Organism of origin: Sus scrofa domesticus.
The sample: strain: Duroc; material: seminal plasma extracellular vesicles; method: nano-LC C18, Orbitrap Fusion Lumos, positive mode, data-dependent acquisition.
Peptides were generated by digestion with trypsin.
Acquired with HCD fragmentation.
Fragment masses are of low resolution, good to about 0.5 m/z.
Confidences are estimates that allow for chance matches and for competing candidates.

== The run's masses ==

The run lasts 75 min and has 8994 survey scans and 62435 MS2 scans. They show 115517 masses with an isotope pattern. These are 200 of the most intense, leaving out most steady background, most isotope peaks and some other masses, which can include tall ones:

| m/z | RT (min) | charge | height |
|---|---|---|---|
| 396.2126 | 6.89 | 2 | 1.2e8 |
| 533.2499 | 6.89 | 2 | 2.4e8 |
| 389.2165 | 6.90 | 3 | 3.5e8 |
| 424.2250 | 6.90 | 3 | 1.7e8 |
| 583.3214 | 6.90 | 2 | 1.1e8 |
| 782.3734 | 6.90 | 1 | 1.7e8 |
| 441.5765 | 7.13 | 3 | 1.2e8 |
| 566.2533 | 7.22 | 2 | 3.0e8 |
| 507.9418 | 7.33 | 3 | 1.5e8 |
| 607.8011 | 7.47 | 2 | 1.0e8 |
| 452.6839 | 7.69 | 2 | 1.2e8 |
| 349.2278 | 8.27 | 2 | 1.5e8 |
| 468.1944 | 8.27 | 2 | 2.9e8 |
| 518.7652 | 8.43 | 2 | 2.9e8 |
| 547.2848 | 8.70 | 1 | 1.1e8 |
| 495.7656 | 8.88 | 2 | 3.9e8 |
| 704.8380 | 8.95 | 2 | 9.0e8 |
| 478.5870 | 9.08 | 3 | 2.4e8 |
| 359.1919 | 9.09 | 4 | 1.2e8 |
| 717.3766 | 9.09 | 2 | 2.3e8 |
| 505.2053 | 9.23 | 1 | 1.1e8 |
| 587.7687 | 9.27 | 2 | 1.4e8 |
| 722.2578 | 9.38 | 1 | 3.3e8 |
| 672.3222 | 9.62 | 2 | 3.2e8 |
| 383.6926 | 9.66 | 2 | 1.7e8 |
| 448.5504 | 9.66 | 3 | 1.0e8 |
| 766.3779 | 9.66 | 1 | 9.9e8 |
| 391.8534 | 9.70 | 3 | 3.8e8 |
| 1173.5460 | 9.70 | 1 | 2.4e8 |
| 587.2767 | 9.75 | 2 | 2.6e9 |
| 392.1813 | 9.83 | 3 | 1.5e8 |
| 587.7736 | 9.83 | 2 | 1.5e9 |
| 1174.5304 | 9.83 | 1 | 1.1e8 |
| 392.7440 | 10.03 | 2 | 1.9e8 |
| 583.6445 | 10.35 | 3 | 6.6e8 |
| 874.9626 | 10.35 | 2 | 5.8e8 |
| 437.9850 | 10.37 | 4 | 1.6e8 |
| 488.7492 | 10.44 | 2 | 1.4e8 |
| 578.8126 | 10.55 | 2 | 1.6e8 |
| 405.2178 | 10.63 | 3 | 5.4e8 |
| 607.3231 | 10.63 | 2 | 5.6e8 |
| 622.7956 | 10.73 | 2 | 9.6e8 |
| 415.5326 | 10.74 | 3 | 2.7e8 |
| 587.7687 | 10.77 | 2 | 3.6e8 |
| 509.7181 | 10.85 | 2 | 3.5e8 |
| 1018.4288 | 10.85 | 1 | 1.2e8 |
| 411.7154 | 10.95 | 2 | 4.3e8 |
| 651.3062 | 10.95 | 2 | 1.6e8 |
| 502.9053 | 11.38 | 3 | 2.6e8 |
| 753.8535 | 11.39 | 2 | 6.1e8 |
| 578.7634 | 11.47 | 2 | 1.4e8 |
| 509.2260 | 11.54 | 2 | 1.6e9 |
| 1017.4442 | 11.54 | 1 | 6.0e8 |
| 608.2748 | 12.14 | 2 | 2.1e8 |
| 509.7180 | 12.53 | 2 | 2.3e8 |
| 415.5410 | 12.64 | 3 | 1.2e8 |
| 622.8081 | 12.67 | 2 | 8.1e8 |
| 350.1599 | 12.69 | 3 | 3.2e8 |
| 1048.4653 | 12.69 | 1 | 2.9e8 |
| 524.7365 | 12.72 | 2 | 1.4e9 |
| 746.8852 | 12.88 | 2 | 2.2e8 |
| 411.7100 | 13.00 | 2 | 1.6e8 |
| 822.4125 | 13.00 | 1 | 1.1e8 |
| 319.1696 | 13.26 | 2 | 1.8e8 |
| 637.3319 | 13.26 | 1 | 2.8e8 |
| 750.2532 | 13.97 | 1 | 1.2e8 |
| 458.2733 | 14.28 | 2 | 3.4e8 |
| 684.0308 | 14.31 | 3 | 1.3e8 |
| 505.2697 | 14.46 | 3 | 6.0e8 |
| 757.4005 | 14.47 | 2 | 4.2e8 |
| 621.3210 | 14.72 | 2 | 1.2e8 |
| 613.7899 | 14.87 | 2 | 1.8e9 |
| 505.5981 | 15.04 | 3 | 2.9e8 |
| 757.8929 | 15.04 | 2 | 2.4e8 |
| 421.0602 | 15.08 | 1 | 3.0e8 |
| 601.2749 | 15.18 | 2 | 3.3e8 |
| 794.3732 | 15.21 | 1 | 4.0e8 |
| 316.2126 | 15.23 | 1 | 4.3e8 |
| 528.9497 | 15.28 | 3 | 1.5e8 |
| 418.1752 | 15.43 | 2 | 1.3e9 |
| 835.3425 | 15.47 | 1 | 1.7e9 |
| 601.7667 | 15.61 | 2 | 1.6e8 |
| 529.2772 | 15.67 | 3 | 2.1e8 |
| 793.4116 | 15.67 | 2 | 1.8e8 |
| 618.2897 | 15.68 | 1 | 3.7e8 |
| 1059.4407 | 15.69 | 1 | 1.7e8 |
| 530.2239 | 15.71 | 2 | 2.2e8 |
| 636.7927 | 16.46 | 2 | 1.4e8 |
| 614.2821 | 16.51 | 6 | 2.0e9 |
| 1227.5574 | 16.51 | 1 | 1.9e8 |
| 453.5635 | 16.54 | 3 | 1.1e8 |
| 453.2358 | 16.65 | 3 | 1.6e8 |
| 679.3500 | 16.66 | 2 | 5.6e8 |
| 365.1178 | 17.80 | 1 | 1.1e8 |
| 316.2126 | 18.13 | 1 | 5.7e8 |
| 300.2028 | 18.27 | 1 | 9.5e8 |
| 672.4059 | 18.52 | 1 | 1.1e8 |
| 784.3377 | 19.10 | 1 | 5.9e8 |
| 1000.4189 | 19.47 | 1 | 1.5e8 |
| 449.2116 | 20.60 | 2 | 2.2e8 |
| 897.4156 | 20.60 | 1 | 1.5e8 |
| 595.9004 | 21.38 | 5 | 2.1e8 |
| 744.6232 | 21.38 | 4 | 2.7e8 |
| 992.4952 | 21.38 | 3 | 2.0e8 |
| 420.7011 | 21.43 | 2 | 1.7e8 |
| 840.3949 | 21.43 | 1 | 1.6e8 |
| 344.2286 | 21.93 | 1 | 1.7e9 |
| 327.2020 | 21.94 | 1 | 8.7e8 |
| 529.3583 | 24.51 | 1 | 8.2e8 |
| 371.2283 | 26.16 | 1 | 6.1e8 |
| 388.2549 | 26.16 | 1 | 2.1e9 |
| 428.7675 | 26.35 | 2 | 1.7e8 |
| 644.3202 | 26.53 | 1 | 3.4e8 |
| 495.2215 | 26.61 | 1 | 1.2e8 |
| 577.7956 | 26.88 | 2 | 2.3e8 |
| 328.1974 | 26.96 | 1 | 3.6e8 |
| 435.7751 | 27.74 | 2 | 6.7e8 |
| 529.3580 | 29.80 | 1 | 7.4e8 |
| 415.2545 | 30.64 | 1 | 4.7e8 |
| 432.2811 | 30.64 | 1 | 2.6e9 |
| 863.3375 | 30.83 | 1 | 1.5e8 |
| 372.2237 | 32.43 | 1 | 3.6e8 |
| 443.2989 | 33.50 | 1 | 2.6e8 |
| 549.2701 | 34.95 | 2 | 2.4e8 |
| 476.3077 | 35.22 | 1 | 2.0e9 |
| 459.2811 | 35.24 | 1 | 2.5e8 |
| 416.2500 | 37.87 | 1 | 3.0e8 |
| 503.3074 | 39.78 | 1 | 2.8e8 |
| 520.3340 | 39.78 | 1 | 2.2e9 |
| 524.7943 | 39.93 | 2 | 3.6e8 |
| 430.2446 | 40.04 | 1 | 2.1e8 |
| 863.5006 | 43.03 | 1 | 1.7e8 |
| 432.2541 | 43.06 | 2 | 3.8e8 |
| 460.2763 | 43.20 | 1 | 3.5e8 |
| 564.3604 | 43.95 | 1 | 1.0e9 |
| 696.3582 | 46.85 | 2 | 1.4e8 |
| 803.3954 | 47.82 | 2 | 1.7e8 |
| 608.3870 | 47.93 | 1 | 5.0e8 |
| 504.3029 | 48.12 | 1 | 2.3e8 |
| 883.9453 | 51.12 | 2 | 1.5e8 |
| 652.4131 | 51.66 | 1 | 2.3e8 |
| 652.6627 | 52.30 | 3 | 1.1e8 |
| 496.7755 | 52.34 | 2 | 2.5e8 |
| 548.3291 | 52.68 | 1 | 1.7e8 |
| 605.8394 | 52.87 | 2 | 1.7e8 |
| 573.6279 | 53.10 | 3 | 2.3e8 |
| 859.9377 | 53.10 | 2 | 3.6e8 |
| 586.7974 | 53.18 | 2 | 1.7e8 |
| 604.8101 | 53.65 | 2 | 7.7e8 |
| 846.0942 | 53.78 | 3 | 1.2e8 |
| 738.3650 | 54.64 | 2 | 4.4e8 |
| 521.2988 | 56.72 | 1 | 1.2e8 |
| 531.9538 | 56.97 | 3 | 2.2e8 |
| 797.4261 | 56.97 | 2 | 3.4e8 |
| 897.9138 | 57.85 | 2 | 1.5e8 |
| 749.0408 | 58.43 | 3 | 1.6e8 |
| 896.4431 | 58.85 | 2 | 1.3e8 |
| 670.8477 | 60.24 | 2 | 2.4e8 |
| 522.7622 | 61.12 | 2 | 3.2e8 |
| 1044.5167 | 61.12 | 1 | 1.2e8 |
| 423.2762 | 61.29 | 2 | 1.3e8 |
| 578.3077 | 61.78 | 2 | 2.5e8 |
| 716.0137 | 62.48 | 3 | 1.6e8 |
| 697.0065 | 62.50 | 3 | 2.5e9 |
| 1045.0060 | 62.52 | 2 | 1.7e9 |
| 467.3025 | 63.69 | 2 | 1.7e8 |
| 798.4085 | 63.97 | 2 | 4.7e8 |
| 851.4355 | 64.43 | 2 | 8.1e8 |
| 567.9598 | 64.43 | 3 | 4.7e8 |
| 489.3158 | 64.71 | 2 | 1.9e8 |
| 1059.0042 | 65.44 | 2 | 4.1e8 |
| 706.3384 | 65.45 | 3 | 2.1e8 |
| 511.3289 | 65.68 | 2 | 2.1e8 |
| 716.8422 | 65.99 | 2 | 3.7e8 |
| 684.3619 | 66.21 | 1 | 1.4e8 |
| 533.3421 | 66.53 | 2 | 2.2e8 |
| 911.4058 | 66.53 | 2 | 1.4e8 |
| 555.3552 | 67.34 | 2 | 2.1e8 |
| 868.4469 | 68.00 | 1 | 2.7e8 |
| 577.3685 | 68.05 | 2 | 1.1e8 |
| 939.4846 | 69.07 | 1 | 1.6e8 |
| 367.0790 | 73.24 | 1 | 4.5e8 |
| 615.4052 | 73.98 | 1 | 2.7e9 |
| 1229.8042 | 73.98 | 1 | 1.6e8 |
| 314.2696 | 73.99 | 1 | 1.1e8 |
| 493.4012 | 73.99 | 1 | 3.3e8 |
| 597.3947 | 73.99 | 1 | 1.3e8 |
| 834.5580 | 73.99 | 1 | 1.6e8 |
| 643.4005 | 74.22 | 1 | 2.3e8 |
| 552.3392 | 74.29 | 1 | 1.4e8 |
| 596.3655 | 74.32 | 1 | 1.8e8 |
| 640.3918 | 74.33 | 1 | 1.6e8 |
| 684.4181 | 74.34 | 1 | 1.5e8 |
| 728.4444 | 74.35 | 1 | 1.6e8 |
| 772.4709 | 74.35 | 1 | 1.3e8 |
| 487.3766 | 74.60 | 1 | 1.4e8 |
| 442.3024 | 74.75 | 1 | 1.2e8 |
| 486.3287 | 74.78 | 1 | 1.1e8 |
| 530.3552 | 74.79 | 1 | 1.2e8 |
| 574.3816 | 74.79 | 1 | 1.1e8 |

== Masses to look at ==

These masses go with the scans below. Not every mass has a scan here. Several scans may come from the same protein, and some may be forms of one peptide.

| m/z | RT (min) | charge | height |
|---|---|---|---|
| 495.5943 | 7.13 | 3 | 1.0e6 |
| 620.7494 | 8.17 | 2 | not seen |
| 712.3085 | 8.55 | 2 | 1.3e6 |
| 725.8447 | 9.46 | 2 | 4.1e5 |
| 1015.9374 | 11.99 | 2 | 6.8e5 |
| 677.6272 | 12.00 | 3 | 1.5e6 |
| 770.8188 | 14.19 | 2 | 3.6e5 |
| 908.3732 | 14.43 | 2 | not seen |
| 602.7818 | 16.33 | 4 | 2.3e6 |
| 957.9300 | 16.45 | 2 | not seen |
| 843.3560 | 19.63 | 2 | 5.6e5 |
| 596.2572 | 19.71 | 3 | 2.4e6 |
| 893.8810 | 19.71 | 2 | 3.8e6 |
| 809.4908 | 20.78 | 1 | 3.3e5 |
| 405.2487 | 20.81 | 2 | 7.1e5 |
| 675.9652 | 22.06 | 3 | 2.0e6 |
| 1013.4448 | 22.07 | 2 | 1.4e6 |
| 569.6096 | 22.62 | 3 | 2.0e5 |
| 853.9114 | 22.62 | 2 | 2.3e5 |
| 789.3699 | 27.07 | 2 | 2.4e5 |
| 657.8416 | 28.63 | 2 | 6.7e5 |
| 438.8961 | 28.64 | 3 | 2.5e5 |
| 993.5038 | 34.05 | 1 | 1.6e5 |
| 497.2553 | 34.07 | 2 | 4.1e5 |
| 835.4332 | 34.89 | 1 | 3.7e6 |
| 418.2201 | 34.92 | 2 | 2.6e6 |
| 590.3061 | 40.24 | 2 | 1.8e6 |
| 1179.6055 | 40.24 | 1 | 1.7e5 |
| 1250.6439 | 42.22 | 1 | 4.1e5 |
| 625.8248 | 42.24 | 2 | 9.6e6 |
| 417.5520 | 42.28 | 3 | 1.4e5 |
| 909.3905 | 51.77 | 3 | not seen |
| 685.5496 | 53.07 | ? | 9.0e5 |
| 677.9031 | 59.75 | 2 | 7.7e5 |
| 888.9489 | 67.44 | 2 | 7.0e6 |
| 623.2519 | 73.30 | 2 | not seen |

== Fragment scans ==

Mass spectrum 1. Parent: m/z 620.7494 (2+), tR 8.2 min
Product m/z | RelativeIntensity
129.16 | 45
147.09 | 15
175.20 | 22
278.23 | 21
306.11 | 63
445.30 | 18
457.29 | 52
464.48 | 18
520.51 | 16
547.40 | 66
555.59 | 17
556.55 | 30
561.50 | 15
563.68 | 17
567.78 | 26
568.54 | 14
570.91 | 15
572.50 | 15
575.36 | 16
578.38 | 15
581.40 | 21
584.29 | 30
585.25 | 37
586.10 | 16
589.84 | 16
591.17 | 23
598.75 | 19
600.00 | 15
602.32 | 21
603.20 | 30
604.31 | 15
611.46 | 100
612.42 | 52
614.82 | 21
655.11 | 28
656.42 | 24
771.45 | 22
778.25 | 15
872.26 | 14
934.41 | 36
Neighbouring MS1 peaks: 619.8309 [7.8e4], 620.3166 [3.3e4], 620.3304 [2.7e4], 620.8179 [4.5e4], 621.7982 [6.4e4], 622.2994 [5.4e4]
Fragment annotation: 147.09 is y1, 578.38 is y5, 556.55 is y9 2+, 778.25 is b6, 934.41 is b8, 129.16 is y1-H2O, 445.30 is y4-H2O, 547.40 is y9-H2O 2+ or b9 2+, 611.46 is precursor-H2O 2+
ID: EGC[Carbamidomethyl]RC[Carbamidomethyl]DVGC[Carbamidomethyl]K (confidence 0.98)

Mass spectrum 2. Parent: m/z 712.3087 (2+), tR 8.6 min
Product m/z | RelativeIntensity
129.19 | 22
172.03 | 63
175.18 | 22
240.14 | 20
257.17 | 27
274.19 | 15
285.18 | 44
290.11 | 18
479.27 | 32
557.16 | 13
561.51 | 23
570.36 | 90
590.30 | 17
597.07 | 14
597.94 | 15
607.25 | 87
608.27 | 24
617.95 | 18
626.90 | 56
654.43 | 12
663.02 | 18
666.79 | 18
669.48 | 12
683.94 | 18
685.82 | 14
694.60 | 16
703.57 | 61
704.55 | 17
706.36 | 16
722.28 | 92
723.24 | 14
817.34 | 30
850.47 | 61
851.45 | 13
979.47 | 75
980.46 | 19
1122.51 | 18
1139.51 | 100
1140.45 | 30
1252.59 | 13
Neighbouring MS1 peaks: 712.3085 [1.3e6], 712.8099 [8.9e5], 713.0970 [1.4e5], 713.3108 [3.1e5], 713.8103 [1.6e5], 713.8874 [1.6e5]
Fragment annotation: 175.18 is y1, 479.27 is y4, 607.25 is y5, 722.28 is y6, 850.47 is y7, 979.47 is y8, 1139.51 is y9, 570.36 is y9 2+, 1252.59 is y10, 626.90 is y10 2+, 683.94 is y11 2+, 172.03 is b2, 285.18 is b3, 817.34 is b7, 590.30 is y5-NH3, 1122.51 is y9-NH3, 617.95 is y10-H2O 2+, 557.16 is b5-NH3, 257.17 is a3, 703.57 is precursor-H2O 2+, 608.27 is y5 M+1, 723.24 is y6 M+1, 851.45 is y7 M+1, 980.46 is y8 M+1, 1140.45 is y9 M+1
ID: GNIC[Carbamidomethyl]EKDQGSC[Carbamidomethyl]R (confidence 0.99)

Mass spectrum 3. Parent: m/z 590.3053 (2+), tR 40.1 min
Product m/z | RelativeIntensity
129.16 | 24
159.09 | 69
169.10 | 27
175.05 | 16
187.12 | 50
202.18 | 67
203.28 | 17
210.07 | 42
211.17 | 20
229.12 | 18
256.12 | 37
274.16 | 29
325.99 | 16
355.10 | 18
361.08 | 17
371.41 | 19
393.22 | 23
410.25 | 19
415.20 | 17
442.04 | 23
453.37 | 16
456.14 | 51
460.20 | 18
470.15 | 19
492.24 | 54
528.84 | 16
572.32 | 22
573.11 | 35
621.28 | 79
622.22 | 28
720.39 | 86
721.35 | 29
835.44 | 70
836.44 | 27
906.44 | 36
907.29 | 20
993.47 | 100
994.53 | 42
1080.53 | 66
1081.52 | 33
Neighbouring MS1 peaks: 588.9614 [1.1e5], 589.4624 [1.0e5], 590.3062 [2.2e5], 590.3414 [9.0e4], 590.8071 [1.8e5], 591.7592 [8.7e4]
Fragment annotation: 393.22 is y3, 492.24 is y4, 621.28 is y5, 720.39 is y6, 835.44 is y7, 906.44 is y8, 993.47 is y9, 1080.53 is y10, 187.12 is b2, 274.16 is b3, 460.20 is b5, 169.10 is b2-H2O, 256.12 is b3-H2O, 159.09 is a2, 622.22 is y5 M+1, 721.35 is y6 M+1, 836.44 is y7 M+1, 907.29 is y8 M+1, 994.53 is y9 M+1, 1081.52 is y10 M+1
ID: VSSADVEVARF (confidence 0.99)

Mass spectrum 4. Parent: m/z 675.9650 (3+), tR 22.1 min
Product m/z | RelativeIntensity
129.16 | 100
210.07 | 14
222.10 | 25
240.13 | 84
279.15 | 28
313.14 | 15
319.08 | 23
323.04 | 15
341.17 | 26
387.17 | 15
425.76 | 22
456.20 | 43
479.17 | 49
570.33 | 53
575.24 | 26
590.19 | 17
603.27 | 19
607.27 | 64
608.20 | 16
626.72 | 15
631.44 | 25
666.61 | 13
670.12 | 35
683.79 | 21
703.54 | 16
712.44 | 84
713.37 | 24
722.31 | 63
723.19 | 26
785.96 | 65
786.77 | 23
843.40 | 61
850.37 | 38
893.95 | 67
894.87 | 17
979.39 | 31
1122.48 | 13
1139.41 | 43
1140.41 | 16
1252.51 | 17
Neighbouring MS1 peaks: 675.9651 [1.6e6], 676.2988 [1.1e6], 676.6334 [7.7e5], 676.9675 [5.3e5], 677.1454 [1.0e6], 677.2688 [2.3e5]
Compared with scan 2, this peptide measures about 602.27 Da heavier. Shared peaks include scan 2's y6, y7, y8, y9, y9 2+, y10, y10 2+ and y11 2+.
Fragment annotation: 479.17 is y4, 607.27 is y5, 722.31 is y6, 850.37 is y7, 425.76 is y7 2+, 979.39 is y8, 1139.41 is y9, 570.33 is y9 2+, 1252.51 is y10, 626.72 is y10 2+, 683.79 is y11 2+, 712.44 is y12 2+, 785.96 is y13 2+, 843.40 is y14 2+, 893.95 is y15 2+, 240.13 is b2, 341.17 is b3, 456.20 is b4, 603.27 is b5, 590.19 is y5-NH3, 222.10 is b2-H2O, 313.14 is a3, 575.24 is a5, 670.12 is precursor-H2O 3+, 608.20 is y5 M+1, 723.19 is y6 M+1, 1140.41 is y9 M+1
ID: [Gln->pyro-Glu]-QKTDFGNIC[Carbamidomethyl]EKDQGSC[Carbamidomethyl]R (confidence 0.99)

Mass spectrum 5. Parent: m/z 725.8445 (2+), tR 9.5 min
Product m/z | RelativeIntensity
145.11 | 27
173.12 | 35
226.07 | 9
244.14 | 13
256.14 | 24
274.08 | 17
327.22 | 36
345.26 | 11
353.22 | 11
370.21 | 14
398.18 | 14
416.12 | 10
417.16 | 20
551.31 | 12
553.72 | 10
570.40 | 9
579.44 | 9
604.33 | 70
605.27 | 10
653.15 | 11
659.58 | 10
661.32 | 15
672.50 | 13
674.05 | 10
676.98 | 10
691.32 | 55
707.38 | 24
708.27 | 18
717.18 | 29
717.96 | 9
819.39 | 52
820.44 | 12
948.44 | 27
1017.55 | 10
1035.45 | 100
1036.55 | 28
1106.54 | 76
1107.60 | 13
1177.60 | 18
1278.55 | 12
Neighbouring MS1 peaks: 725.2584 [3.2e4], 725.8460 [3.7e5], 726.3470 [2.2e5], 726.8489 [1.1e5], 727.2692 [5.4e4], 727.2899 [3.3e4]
Fragment annotation: 604.33 is y6, 691.32 is y7, 819.39 is y8, 948.44 is y9, 1035.45 is y10, 1106.54 is y11, 553.72 is y11 2+, 1177.60 is y12, 1278.55 is y13, 173.12 is b2, 274.08 is b3, 345.26 is b4, 416.12 is b5, 244.14 is y2-H2O, 1017.55 is y10-H2O, 256.14 is b3-H2O, 327.22 is b4-H2O, 398.18 is b5-H2O, 145.11 is a2, 605.27 is y6 M+1, 820.44 is y8 M+1, 1036.55 is y10 M+1, 1107.60 is y11 M+1
ID: TATAASEQSPGTSSR (confidence 0.99)

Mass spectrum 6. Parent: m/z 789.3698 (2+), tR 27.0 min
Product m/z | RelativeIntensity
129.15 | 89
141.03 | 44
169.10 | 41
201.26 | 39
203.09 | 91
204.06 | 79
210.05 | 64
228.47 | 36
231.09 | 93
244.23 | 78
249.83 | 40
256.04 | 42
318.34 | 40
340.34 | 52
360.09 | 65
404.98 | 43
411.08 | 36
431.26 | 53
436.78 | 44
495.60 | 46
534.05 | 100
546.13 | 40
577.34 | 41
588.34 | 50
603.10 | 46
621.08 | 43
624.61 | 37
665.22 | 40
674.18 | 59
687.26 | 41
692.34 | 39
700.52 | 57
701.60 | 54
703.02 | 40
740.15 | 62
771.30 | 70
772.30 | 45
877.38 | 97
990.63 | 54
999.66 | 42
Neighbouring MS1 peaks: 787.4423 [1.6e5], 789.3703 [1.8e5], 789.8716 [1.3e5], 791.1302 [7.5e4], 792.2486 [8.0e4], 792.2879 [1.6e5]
Fragment annotation: 318.34 is y3, 577.34 is y5, 740.15 is y6, 877.38 is y7, 990.63 is y8, 231.09 is b2, 360.09 is b3, 588.34 is b5, 129.15 is y1-H2O, 203.09 is a2
ID: TEEVELHYC[Carbamidomethyl]VNGK (confidence 0.99)

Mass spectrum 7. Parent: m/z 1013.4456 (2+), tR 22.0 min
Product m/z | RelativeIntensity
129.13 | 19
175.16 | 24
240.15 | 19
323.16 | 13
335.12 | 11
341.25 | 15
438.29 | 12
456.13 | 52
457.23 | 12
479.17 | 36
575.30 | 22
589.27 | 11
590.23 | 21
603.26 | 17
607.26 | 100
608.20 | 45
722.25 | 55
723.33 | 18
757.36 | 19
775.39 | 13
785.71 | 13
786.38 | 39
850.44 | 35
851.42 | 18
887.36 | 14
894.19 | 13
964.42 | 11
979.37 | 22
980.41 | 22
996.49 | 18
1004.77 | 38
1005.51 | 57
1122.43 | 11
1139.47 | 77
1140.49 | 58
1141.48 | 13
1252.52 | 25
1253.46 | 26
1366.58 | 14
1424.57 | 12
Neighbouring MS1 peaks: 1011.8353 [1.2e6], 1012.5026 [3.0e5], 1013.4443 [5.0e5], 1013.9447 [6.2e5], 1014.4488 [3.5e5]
The same neutral mass as scan 4, in a different charge state and at about the same time. Shared peaks include that scan's y5, y6, y7, y8, y9, y10, y13 2+ and y15 2+.
Fragment annotation: 175.16 is y1, 335.12 is y2, 479.17 is y4, 607.26 is y5, 722.25 is y6, 850.44 is y7, 979.37 is y8, 1139.47 is y9, 1252.52 is y10, 1366.58 is y11, 785.71 is y13 2+, 894.19 is y15 2+, 240.15 is b2, 341.25 is b3, 456.13 is b4, 603.26 is b5, 887.36 is b8, 589.27 is y5-H2O, 590.23 is y5-NH3, 1122.43 is y9-NH3, 323.16 is b3-H2O, 438.29 is b4-H2O, 757.36 is b7-NH3, 575.30 is a5, 1004.77 is precursor-H2O 2+, 457.23 is b4 M+1, 608.20 is y5 M+1, 723.33 is y6 M+1, 851.42 is y7 M+1, 1140.49 is y9 M+1
ID: [Gln->pyro-Glu]-QKTDFGNIC[Carbamidomethyl]EKDQGSC[Carbamidomethyl]R (confidence 0.99)

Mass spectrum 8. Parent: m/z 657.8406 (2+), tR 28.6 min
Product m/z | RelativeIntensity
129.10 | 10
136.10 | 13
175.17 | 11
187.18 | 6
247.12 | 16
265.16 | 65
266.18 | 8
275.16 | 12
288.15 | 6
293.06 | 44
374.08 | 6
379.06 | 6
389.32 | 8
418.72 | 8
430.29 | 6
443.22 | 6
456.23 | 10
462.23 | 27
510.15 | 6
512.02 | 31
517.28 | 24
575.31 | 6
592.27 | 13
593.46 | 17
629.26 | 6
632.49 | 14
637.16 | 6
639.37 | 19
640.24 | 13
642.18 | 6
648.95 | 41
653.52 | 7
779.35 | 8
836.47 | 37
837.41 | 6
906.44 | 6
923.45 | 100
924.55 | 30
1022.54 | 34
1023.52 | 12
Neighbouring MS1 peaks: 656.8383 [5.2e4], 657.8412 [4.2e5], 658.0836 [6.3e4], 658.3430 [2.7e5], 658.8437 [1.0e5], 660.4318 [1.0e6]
Fragment annotation: 175.17 is y1, 288.15 is y2, 389.32 is y3, 517.28 is y4, 632.49 is y5, 779.35 is y6, 836.47 is y7, 418.72 is y7 2+, 923.45 is y8, 1022.54 is y9, 512.02 is y9 2+, 593.46 is y10 2+, 293.06 is b2, 906.44 is y8-NH3, 275.16 is b2-H2O, 374.08 is b3-H2O, 265.16 is a2, 462.23 is y8 2+ or b4-NH3, 648.95 is precursor-H2O 2+, 136.10 is Imm-Y, 837.41 is y7 M+1, 924.55 is y8 M+1, 1023.52 is y9 M+1
ID: EYVSGFDKTIR (confidence 0.99)

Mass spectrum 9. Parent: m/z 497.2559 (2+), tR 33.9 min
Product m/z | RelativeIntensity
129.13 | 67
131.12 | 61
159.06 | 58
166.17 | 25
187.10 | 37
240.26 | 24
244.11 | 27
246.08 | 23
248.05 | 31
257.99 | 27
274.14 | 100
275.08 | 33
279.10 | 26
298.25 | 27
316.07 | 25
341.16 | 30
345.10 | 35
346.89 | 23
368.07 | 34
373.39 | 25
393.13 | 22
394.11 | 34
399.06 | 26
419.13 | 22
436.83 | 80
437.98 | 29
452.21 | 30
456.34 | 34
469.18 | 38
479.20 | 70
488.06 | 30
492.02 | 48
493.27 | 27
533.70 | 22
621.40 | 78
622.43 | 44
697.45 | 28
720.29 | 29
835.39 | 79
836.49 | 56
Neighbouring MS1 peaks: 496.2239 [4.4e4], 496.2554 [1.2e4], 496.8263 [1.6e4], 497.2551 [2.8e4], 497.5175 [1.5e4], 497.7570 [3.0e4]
Relative to scan 3, the neutral mass is about 186.10 Da lighter. Shared peaks include scan 3's y3, y4, y5, y6 and y7. Shifted by that mass: scan 3's b5 to 274.14 (b3 here).
Fragment annotation: 166.17 is y1, 393.13 is y3, 492.02 is y4, 621.40 is y5, 720.29 is y6, 835.39 is y7, 159.06 is b2, 274.14 is b3, 373.39 is b4, 131.12 is a2, 246.08 is a3, 488.06 is precursor-H2O 2+
ID: SADVEVARF (confidence 0.99)

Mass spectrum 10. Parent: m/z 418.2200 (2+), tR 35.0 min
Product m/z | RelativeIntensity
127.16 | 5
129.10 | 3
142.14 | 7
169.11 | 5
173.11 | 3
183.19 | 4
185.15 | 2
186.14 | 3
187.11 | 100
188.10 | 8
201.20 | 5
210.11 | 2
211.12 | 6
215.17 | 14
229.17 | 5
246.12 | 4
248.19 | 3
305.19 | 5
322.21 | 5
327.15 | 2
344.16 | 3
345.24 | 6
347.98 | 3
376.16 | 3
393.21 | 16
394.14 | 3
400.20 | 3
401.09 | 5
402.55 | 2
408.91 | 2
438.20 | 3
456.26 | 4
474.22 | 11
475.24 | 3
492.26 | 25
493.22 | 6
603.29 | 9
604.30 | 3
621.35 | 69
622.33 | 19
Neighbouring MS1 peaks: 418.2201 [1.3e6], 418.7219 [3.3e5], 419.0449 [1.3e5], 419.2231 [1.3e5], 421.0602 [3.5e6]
Against scan 9, this peptide measures about 158.07 Da lighter. Shared peaks include scan 9's y3, y4 and y5. Moved by the same mass: that scan's b4 to 215.17 (b2 here).
Fragment annotation: 322.21 is y2, 393.21 is y3, 492.26 is y4, 621.35 is y5, 215.17 is b2, 344.16 is b3, 305.19 is y2-NH3, 474.22 is y4-H2O, 603.29 is y5-H2O, 187.11 is a2, 394.14 is y3 M+1, 493.22 is y4 M+1, 622.33 is y5 M+1
ID: DVEVARF (confidence 0.98)

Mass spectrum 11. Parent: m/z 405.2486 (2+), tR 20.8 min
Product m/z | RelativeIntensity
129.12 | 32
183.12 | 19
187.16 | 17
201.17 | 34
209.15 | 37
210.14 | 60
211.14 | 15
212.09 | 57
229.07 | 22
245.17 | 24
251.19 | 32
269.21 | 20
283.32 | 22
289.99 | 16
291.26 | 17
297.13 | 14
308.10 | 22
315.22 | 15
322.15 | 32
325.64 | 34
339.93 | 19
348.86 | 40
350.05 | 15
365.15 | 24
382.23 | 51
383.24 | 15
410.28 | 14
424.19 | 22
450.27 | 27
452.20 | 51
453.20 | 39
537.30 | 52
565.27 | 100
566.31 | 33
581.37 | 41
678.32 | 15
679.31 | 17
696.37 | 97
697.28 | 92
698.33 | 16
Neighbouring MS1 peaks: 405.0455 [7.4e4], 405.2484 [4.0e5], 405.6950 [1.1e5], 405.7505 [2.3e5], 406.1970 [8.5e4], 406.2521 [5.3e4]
Fragment annotation: 245.17 is y2, 382.23 is y3, 453.20 is y4, 581.37 is y5, 291.26 is y5 2+, 696.37 is y6, 348.86 is y6 2+, 229.07 is b2, 565.27 is b5, 283.32 is b5 2+, 678.32 is b6, 365.15 is y3-NH3, 679.31 is y6-NH3, 410.28 is b4-H2O, 201.17 is a2, 383.24 is y3 M+1, 566.31 is b5 M+1
ID: IDKAHLL (confidence 0.99)

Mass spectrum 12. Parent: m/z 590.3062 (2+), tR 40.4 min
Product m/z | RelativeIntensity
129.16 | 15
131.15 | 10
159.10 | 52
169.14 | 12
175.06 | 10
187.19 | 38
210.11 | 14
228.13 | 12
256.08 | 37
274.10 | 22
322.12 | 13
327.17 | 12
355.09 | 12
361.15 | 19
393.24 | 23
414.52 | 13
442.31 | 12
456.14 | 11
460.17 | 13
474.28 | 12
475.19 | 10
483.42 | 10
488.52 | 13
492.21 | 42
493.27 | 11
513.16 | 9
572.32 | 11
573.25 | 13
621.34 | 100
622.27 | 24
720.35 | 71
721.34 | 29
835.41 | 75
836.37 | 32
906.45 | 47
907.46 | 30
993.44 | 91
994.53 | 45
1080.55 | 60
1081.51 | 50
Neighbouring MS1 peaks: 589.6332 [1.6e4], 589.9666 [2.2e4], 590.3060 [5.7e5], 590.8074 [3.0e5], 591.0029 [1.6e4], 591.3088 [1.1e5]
Same precursor as scan 3 and at about the same time. The peaks in common include that scan's y3, y4, y5, y6, y7, y8, y9 and y10.
Fragment annotation: 322.12 is y2, 393.24 is y3, 492.21 is y4, 621.34 is y5, 720.35 is y6, 361.15 is y6 2+, 835.41 is y7, 906.45 is y8, 993.44 is y9, 1080.55 is y10, 187.19 is b2, 274.10 is b3, 460.17 is b5, 474.28 is y4-H2O, 169.14 is b2-H2O, 256.08 is b3-H2O, 327.17 is b4-H2O, 159.10 is a2, 493.27 is y4 M+1, 622.27 is y5 M+1, 721.34 is y6 M+1, 836.37 is y7 M+1, 907.46 is y8 M+1, 994.53 is y9 M+1, 1081.51 is y10 M+1
ID: VSSADVEVARF (confidence 0.99)

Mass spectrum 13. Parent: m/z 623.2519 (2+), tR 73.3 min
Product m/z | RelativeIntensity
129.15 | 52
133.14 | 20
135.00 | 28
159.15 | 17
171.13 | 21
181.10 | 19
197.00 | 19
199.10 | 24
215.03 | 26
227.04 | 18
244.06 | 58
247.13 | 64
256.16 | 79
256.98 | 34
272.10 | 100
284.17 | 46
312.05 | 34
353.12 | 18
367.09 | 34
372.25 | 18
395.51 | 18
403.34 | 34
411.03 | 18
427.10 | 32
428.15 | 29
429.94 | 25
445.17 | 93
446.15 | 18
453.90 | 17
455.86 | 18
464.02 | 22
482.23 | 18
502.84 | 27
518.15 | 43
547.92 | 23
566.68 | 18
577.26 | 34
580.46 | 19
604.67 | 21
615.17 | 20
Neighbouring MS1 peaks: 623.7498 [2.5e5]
Fragment annotation: 247.13 is y2, 445.17 is y4, 272.10 is b2, 518.15 is b4, 615.17 is b5, 244.06 is a2, 159.15 is Imm-W, 446.15 is y4 M+1
ID: [Gln->pyro-Glu]-QC[Carbamidomethyl]MDPWPTLD (confidence 0.99)

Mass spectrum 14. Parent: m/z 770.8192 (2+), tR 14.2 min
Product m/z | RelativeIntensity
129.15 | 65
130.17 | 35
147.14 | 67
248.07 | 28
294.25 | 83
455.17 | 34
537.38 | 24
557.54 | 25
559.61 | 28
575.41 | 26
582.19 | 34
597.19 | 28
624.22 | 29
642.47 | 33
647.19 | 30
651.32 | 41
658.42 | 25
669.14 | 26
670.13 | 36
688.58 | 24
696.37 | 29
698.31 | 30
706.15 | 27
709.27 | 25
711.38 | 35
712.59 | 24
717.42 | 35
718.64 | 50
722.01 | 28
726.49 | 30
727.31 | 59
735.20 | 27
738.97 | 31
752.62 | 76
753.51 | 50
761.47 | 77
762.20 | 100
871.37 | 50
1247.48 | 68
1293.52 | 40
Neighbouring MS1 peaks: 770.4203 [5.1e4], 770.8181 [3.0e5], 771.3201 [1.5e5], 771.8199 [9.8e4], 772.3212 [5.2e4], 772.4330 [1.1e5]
Fragment annotation: 147.14 is y1, 294.25 is y2, 537.38 is y4, 651.32 is y5, 871.37 is y7, 1293.52 is y12, 647.19 is y12 2+, 248.07 is b2, 670.13 is b7, 727.31 is b8, 1247.48 is b12, 624.22 is b12 2+, 129.15 is y1-H2O, 709.27 is b8-H2O, 762.20 is precursor-H2O 2+
ID: SC[Carbamidomethyl]GGGNHGYNNEFK (confidence 0.99)

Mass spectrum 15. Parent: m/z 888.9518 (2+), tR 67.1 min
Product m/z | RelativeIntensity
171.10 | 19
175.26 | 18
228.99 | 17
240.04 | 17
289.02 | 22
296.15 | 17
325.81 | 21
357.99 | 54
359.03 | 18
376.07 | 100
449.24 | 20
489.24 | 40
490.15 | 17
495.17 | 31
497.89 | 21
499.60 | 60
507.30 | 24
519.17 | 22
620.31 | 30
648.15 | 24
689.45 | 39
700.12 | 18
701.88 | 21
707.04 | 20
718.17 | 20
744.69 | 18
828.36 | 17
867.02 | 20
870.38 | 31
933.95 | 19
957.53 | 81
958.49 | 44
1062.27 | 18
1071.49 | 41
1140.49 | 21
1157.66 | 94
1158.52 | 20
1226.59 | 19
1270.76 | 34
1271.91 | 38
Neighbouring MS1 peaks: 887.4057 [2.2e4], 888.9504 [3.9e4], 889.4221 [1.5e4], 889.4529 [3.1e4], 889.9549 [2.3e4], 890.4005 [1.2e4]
Fragment annotation: 175.26 is y1, 499.60 is y4, 870.38 is y7, 957.53 is y8, 1157.66 is y10, 1270.76 is y11, 701.88 is y12 2+, 289.02 is b2, 376.07 is b3, 507.30 is b4, 620.31 is b5, 707.04 is b6, 357.99 is b3-H2O, 489.24 is b4-H2O, 689.45 is b6-H2O, 359.03 is b3-H2O M+1, 490.15 is b4-H2O M+1, 958.49 is y8 M+1, 1158.52 is y10 M+1
ID: [Acetyl]-MDSMLSLSLEEPVKR (confidence 0.99)

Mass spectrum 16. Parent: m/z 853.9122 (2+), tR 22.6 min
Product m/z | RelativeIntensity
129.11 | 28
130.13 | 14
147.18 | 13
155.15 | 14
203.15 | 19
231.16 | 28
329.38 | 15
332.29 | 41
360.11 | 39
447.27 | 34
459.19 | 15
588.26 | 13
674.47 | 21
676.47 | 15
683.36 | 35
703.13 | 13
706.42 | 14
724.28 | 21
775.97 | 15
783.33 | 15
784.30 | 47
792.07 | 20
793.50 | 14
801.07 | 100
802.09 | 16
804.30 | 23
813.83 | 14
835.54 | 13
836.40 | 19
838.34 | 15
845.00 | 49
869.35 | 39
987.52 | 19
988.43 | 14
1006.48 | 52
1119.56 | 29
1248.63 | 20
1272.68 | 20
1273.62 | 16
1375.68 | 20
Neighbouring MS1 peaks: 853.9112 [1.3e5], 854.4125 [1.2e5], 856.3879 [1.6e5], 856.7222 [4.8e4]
Against scan 6, the neutral mass is about 129.08 Da heavier. The peaks in common include scan 6's b2, b3 and b5. Moved by the same mass: scan 6's y3 to 447.27 (y4 here), y5 to 706.42 (y6 here), y6 to 869.35 (y7 here), y7 to 1006.48 (y8 here), y8 to 1119.56 (y9 here).
Fragment annotation: 147.18 is y1, 332.29 is y3, 447.27 is y4, 706.42 is y6, 869.35 is y7, 1006.48 is y8, 1119.56 is y9, 1248.63 is y10, 674.47 is y11 2+, 231.16 is b2, 360.11 is b3, 459.19 is b4, 588.26 is b5, 838.34 is b7, 1375.68 is b11, 129.11 is y1-H2O, 683.36 is b6-H2O, 203.15 is a2, 845.00 is precursor-H2O 2+
ID: TEEVELHYC[Carbamidomethyl]VN[Deamidated]GKK (confidence 0.99)

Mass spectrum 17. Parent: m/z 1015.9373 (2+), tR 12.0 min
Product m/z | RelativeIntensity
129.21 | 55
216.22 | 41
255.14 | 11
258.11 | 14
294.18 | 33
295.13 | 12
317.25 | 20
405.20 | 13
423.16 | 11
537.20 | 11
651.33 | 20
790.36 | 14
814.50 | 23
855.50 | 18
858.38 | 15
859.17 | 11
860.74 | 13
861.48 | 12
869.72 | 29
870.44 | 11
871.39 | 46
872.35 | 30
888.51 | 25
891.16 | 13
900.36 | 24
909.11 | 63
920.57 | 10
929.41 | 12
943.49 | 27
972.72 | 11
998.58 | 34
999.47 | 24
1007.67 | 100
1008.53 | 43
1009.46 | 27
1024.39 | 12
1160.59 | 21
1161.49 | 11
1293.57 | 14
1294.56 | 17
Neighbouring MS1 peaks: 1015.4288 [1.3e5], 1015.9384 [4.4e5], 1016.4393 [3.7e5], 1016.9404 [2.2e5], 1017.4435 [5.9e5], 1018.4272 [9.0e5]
Against scan 14, this peptide measures about 490.24 Da heavier. The peaks in common include scan 14's y2, y4, y5, y7 and y12. Shifted by that mass: scan 14's b7 to 1160.59 (b12 here).
Fragment annotation: 294.18 is y2, 423.16 is y3, 537.20 is y4, 651.33 is y5, 871.39 is y7, 1008.53 is y8, 1293.57 is y12, 972.72 is y18 2+, 216.22 is b2, 317.25 is b3, 1160.59 is b12, 129.21 is y1-H2O, 405.20 is y3-H2O, 814.50 is y6 or y15 2+, 872.35 is y7 M+1, 1009.46 is y8 M+1, 1161.49 is b12 M+1
ID: SKTSSSC[Carbamidomethyl]GGGNHGYNNEFK (confidence 0.99)

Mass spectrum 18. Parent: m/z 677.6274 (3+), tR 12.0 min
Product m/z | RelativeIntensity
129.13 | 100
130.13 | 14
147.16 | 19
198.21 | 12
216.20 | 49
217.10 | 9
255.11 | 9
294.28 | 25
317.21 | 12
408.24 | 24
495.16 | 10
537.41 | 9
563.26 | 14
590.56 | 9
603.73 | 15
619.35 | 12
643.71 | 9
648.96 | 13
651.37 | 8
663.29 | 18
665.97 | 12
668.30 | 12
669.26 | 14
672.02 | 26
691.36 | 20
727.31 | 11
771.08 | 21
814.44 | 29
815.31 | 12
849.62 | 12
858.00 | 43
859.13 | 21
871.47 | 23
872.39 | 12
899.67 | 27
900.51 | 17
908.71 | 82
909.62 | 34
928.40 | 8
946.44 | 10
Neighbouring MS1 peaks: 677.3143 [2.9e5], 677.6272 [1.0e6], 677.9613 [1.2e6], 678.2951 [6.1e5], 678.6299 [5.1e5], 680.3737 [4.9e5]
Same neutral mass as scan 17, in a different charge state and at about the same time. Shared peaks include that scan's b2, b3, y2, y4, y5 and y7.
Fragment annotation: 147.16 is y1, 294.28 is y2, 537.41 is y4, 651.37 is y5, 814.44 is y6, 871.47 is y7, 590.56 is y10 2+, 727.31 is y13 2+, 771.08 is y14 2+, 858.00 is y16 2+, 908.71 is y17 2+, 648.96 is y18 3+, 216.20 is b2, 317.21 is b3, 129.13 is y1-H2O, 198.21 is b2-H2O, 672.02 is precursor-H2O 3+, 815.31 is y6 M+1, 872.39 is y7 M+1
ID: SKTSSSC[Carbamidomethyl]GGGNHGYNNEFK (confidence 0.99)

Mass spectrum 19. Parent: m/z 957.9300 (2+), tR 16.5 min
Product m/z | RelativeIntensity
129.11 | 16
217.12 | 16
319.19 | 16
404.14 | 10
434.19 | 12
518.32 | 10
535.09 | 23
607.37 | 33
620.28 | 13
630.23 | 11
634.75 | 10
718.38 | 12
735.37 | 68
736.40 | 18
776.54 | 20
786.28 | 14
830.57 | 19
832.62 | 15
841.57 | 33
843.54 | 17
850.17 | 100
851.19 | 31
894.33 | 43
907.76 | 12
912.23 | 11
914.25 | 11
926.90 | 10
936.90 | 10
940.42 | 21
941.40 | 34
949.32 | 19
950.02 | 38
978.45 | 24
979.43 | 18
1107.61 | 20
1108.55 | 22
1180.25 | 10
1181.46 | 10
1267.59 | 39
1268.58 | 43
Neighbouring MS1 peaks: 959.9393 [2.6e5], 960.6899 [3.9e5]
Fragment annotation: 607.37 is y5, 735.37 is y6, 978.45 is y8, 1107.61 is y9, 1267.59 is y10, 634.75 is y10 2+, 776.54 is y13 2+, 907.76 is y15 2+, 217.12 is b2, 535.09 is b5, 129.11 is y1-H2O, 718.38 is y6-NH3, 518.32 is b5-NH3, 630.23 is b6-H2O, 620.28 is a6, 850.17 is y14 2+ or y7, 736.40 is y6 M+1, 979.43 is y8 M+1
ID: TDFGNIC[Carbamidomethyl]EKDQGSC[Carbamidomethyl]RK (confidence 0.99)

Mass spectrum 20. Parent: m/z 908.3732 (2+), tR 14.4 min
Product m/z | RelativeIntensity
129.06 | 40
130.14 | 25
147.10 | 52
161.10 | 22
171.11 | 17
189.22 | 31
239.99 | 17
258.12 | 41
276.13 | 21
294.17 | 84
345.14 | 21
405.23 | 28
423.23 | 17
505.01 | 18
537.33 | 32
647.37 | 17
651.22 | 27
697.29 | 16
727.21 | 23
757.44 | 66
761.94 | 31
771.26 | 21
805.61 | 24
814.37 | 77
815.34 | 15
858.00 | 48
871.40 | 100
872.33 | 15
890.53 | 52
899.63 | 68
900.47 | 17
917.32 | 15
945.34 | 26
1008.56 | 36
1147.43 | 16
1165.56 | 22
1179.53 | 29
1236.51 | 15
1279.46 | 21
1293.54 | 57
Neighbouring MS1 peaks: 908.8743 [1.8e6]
Relative to scan 17, the neutral mass is about 215.13 Da lighter. Recurring here: that scan's y2, y3, y4, y5, y7, y8 and y12. Moved by the same mass: that scan's b12 to 945.34 (b10 here).
Fragment annotation: 147.10 is y1, 294.17 is y2, 423.23 is y3, 537.33 is y4, 651.22 is y5, 814.37 is y6, 871.40 is y7, 1008.56 is y8, 505.01 is y8 2+, 1179.53 is y10, 1236.51 is y11, 1293.54 is y12, 647.37 is y12 2+, 727.21 is y13 2+, 858.00 is y16 2+, 189.22 is b2, 276.13 is b3, 945.34 is b10, 1165.56 is b12, 1279.46 is b13, 697.29 is b14 2+, 129.06 is y1-H2O, 405.23 is y3-H2O, 171.11 is b2-H2O, 258.12 is b3-H2O, 345.14 is b4-H2O, 1147.43 is b12-H2O, 161.10 is a2, 917.32 is a10, 761.94 is b15 2+ or y14-H2O 2+, 899.63 is precursor-H2O 2+, 815.34 is y6 M+1, 872.33 is y7 M+1
ID: TSSSC[Carbamidomethyl]GGGNHGYNNEFK (confidence 0.99)

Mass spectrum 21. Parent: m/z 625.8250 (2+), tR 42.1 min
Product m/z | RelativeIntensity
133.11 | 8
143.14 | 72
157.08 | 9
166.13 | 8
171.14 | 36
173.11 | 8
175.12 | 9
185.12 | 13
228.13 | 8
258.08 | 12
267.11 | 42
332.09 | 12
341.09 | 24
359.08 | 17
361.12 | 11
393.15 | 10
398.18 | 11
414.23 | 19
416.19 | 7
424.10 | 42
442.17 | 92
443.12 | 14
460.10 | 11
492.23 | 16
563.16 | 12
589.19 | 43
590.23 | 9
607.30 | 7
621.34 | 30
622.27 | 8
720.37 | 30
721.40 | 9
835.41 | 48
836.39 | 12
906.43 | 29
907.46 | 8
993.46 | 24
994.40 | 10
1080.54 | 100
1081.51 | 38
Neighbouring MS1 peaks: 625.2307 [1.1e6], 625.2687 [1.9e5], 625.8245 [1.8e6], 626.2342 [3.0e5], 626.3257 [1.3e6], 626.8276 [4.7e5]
Compared with scan 12, the neutral mass is about 71.04 Da heavier. Shared peaks include that scan's y3, y4, y5, y6, y7, y8, y9 and y10. Shifted by that mass: scan 12's b2 to 258.08 (b3 here).
Fragment annotation: 166.13 is y1, 393.15 is y3, 492.23 is y4, 621.34 is y5, 720.37 is y6, 835.41 is y7, 906.43 is y8, 993.46 is y9, 1080.54 is y10, 171.14 is b2, 258.08 is b3, 416.19 is b5, 398.18 is b5-H2O, 143.14 is a2, 622.27 is y5 M+1, 721.40 is y6 M+1, 836.39 is y7 M+1, 907.46 is y8 M+1, 994.40 is y9 M+1, 1081.51 is y10 M+1
ID: AVSSADVEVARF (confidence 0.99)

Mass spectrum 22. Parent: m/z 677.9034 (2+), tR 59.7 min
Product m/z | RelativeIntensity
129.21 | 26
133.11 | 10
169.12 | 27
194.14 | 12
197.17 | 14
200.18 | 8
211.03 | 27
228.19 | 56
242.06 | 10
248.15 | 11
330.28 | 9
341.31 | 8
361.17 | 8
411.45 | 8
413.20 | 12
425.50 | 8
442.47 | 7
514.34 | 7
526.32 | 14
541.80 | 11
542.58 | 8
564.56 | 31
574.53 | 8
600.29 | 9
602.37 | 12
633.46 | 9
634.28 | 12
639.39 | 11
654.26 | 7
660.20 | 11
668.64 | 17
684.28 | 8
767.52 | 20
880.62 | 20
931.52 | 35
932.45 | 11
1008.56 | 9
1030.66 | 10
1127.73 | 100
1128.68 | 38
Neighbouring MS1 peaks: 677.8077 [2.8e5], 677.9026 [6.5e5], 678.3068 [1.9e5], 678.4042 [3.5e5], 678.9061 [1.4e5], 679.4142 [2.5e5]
Fragment annotation: 248.15 is y2, 361.17 is y3, 602.37 is y5, 931.52 is y8, 1030.66 is y9, 1127.73 is y10, 564.56 is y10 2+, 228.19 is b2, 211.03 is b2-NH3, 200.18 is a2, 932.45 is y8 M+1, 1128.68 is y10 M+1
ID: VQPVSEILQLKT (confidence 0.99)

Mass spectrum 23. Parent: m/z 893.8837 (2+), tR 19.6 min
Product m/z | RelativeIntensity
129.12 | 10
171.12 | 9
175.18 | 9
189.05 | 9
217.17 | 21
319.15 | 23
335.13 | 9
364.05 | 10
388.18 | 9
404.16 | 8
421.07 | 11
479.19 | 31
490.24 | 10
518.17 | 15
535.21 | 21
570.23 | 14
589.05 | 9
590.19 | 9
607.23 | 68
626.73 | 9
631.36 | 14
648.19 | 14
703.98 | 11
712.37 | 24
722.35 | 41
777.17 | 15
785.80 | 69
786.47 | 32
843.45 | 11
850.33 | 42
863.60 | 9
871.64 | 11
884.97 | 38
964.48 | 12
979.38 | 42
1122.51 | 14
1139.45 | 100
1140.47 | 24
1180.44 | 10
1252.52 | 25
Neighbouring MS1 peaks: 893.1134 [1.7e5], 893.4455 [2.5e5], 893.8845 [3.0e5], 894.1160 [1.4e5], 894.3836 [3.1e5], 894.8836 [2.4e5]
Against scan 19, the neutral mass is about 128.09 Da lighter. Shared peaks include that scan's b2 and b5. Moved by the same mass: scan 19's y5 to 479.19 (y4 here), y6 to 607.23 (y5 here), y8 to 850.33 (y7 here), y9 to 979.38 (y8 here), y10 to 1139.45 (y9 here).
Fragment annotation: 175.18 is y1, 335.13 is y2, 479.19 is y4, 607.23 is y5, 722.35 is y6, 850.33 is y7, 979.38 is y8, 490.24 is y8 2+, 1139.45 is y9, 570.23 is y9 2+, 1252.52 is y10, 626.73 is y10 2+, 712.37 is y12 2+, 785.80 is y13 2+, 843.45 is y14 2+, 217.17 is b2, 364.05 is b3, 421.07 is b4, 535.21 is b5, 648.19 is b6, 1180.44 is b10, 590.19 is y5-NH3, 1122.51 is y9-NH3, 518.17 is b5-NH3, 631.36 is b6-NH3, 189.05 is a2, 404.16 is y3-H2O or b4-NH3, 884.97 is precursor-H2O 2+, 1140.47 is y9 M+1
ID: TDFGNIC[Carbamidomethyl]EKDQGSC[Carbamidomethyl]R (confidence 0.99)

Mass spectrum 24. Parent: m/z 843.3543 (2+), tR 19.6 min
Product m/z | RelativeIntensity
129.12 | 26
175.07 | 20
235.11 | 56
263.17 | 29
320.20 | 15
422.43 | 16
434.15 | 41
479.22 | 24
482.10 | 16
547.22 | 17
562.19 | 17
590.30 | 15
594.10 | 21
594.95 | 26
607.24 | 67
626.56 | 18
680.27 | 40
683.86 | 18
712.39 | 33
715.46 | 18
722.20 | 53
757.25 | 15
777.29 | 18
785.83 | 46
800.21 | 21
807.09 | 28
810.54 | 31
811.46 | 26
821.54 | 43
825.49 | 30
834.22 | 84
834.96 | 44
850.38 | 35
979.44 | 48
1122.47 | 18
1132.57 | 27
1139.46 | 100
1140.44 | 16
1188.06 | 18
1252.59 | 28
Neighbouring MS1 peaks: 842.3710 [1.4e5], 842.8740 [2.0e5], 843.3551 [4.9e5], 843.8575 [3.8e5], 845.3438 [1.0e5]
Relative to scan 23, this peptide measures about 101.06 Da lighter. Recurring here: scan 23's y5, y6, y7, y8, y9, y10, y12 2+ and y13 2+. Moved by the same mass: scan 23's b3 to 263.17 (b2 here), b4 to 320.20 (b3 here), b5 to 434.15 (b4 here), b6 to 547.22 (b5 here).
Fragment annotation: 175.07 is y1, 479.22 is y4, 607.24 is y5, 722.20 is y6, 850.38 is y7, 979.44 is y8, 1139.46 is y9, 1252.59 is y10, 683.86 is y11 2+, 712.39 is y12 2+, 785.83 is y13 2+, 263.17 is b2, 320.20 is b3, 434.15 is b4, 547.22 is b5, 590.30 is y5-NH3, 1122.47 is y9-NH3, 235.11 is a2, 834.22 is precursor-H2O 2+, 1140.44 is y9 M+1
ID: DFGNIC[Carbamidomethyl]EKDQGSC[Carbamidomethyl]R (confidence 0.99)

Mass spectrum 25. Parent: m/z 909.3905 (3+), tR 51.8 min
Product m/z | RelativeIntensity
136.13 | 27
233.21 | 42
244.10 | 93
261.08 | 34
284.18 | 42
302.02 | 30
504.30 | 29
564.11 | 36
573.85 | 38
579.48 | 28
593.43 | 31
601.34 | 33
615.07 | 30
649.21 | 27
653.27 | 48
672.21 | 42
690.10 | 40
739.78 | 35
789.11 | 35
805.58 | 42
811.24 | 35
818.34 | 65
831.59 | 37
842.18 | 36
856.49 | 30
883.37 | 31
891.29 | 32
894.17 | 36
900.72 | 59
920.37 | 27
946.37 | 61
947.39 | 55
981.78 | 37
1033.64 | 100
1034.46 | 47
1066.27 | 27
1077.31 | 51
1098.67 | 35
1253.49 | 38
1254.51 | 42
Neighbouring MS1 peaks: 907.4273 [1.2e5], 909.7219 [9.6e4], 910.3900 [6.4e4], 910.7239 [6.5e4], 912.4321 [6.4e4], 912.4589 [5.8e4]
Fragment annotation: 284.18 is y2, 818.34 is y6, 946.37 is y8, 1033.64 is y9, 1253.49 is y11, 244.10 is b2, 1066.27 is b9, 891.29 is b15 2+, 653.27 is y5-H2O, 920.37 is b8-NH3, 136.13 is Imm-Y, 1034.46 is y9 M+1
ID: DKC[Carbamidomethyl]AC[Carbamidomethyl]SSQEPYFGYSGAFNC[Carbamidomethyl]LHK (confidence 0.90)

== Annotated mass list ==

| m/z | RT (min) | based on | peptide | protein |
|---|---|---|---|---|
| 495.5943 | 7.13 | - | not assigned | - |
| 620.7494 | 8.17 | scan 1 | EGC[Carbamidomethyl]RC[Carbamidomethyl]DVGC[Carbamidomethyl]K | ENPP3 |
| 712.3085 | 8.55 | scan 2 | GNIC[Carbamidomethyl]EKDQGSC[Carbamidomethyl]R | Beta-defensin (A0A8D1DJ68) |
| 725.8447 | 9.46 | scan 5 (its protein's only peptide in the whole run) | TATAASEQSPGTSSR | WWP2 (rests on one peptide) |
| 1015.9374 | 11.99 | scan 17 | SKTSSSC[Carbamidomethyl]GGGNHGYNNEFK | ENPP3 |
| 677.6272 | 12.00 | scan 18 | SKTSSSC[Carbamidomethyl]GGGNHGYNNEFK | ENPP3 |
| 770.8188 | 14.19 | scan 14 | SC[Carbamidomethyl]GGGNHGYNNEFK | ENPP3 |
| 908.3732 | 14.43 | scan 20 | TSSSC[Carbamidomethyl]GGGNHGYNNEFK | ENPP3 |
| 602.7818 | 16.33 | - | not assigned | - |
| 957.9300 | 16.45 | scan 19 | TDFGNIC[Carbamidomethyl]EKDQGSC[Carbamidomethyl]RK | Beta-defensin (A0A8D1DJ68) |
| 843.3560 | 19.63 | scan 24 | DFGNIC[Carbamidomethyl]EKDQGSC[Carbamidomethyl]R | Beta-defensin (A0A8D1DJ68) |
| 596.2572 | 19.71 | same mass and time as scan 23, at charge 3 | TDFGNIC[Carbamidomethyl]EKDQGSC[Carbamidomethyl]R | Beta-defensin (A0A8D1DJ68) |
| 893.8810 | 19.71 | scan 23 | TDFGNIC[Carbamidomethyl]EKDQGSC[Carbamidomethyl]R | Beta-defensin (A0A8D1DJ68) |
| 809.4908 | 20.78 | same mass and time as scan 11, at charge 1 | IDKAHLL | ENPP3 |
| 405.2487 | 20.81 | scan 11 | IDKAHLL | ENPP3 |
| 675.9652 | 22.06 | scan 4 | [Gln->pyro-Glu]-QKTDFGNIC[Carbamidomethyl]EKDQGSC[Carbamidomethyl]R | Beta-defensin (A0A8D1DJ68) |
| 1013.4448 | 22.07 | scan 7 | [Gln->pyro-Glu]-QKTDFGNIC[Carbamidomethyl]EKDQGSC[Carbamidomethyl]R | Beta-defensin (A0A8D1DJ68) |
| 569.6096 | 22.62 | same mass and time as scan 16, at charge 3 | TEEVELHYC[Carbamidomethyl]VN[Deamidated]GKK | Beta-defensin (A0A8D1DJ68) |
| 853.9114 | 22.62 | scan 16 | TEEVELHYC[Carbamidomethyl]VN[Deamidated]GKK | Beta-defensin (A0A8D1DJ68) |
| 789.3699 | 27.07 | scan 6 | TEEVELHYC[Carbamidomethyl]VNGK | Beta-defensin (A0A8D1DJ68) |
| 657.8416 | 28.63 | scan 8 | EYVSGFDKTIR | ENPP3 |
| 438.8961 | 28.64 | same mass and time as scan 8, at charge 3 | EYVSGFDKTIR | ENPP3 |
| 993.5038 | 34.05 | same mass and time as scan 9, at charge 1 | SADVEVARF | BAR/IMD domain-containing adapter protein 2 (A0A480K796) |
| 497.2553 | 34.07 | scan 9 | SADVEVARF | BAR/IMD domain-containing adapter protein 2 (A0A480K796) |
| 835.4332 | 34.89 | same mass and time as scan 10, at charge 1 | DVEVARF | BAR/IMD domain-containing adapter protein 2 (A0A480K796) |
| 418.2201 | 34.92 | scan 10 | DVEVARF | BAR/IMD domain-containing adapter protein 2 (A0A480K796) |
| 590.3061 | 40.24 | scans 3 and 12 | VSSADVEVARF | BAR/IMD domain-containing adapter protein 2 (A0A480K796) |
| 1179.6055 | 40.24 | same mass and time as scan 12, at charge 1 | VSSADVEVARF | BAR/IMD domain-containing adapter protein 2 (A0A480K796) |
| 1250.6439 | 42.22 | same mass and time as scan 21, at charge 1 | AVSSADVEVARF | BAR/IMD domain-containing adapter protein 2 (A0A480K796) |
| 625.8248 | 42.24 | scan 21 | AVSSADVEVARF | BAR/IMD domain-containing adapter protein 2 (A0A480K796) |
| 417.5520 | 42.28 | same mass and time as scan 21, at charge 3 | AVSSADVEVARF | BAR/IMD domain-containing adapter protein 2 (A0A480K796) |
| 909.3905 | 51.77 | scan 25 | DKC[Carbamidomethyl]AC[Carbamidomethyl]SSQEPYFGYSGAFNC[Carbamidomethyl]LHK | LTF |
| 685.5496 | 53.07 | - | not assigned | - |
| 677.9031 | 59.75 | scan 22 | VQPVSEILQLKT | ENPP3 |
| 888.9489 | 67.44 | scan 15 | [Acetyl]-MDSMLSLSLEEPVKR | ENPP3 |
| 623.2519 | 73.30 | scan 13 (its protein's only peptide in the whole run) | [Gln->pyro-Glu]-QC[Carbamidomethyl]MDPWPTLD | WAP domain-containing protein (A0A8D0XEN3) (rests on one peptide) |

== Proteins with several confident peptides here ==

- Scans 1, 8, 11, 14, 15, 17, 18, 20 and 22: 8 peptides of Ectonucleotide pyrophosphatase/phosphodiesterase family member 3 (ENPP3, K7GMV8). These scans cover residues 1-15, 67-76, 455-461, 471-489, 628-638 and 854-865 of its 874 residues.
- Scans 2, 4, 6, 7, 16, 19, 23 and 24: 7 peptides of Beta-defensin (A0A8D1DJ68). These scans cover residues 29-46 and 50-63 of its 94 residues.
- Scans 3, 9, 10, 12 and 21: 4 peptides of BAR/IMD domain-containing adapter protein 2 (A0A480K796). These scans cover residues 539-550 of its 550 residues.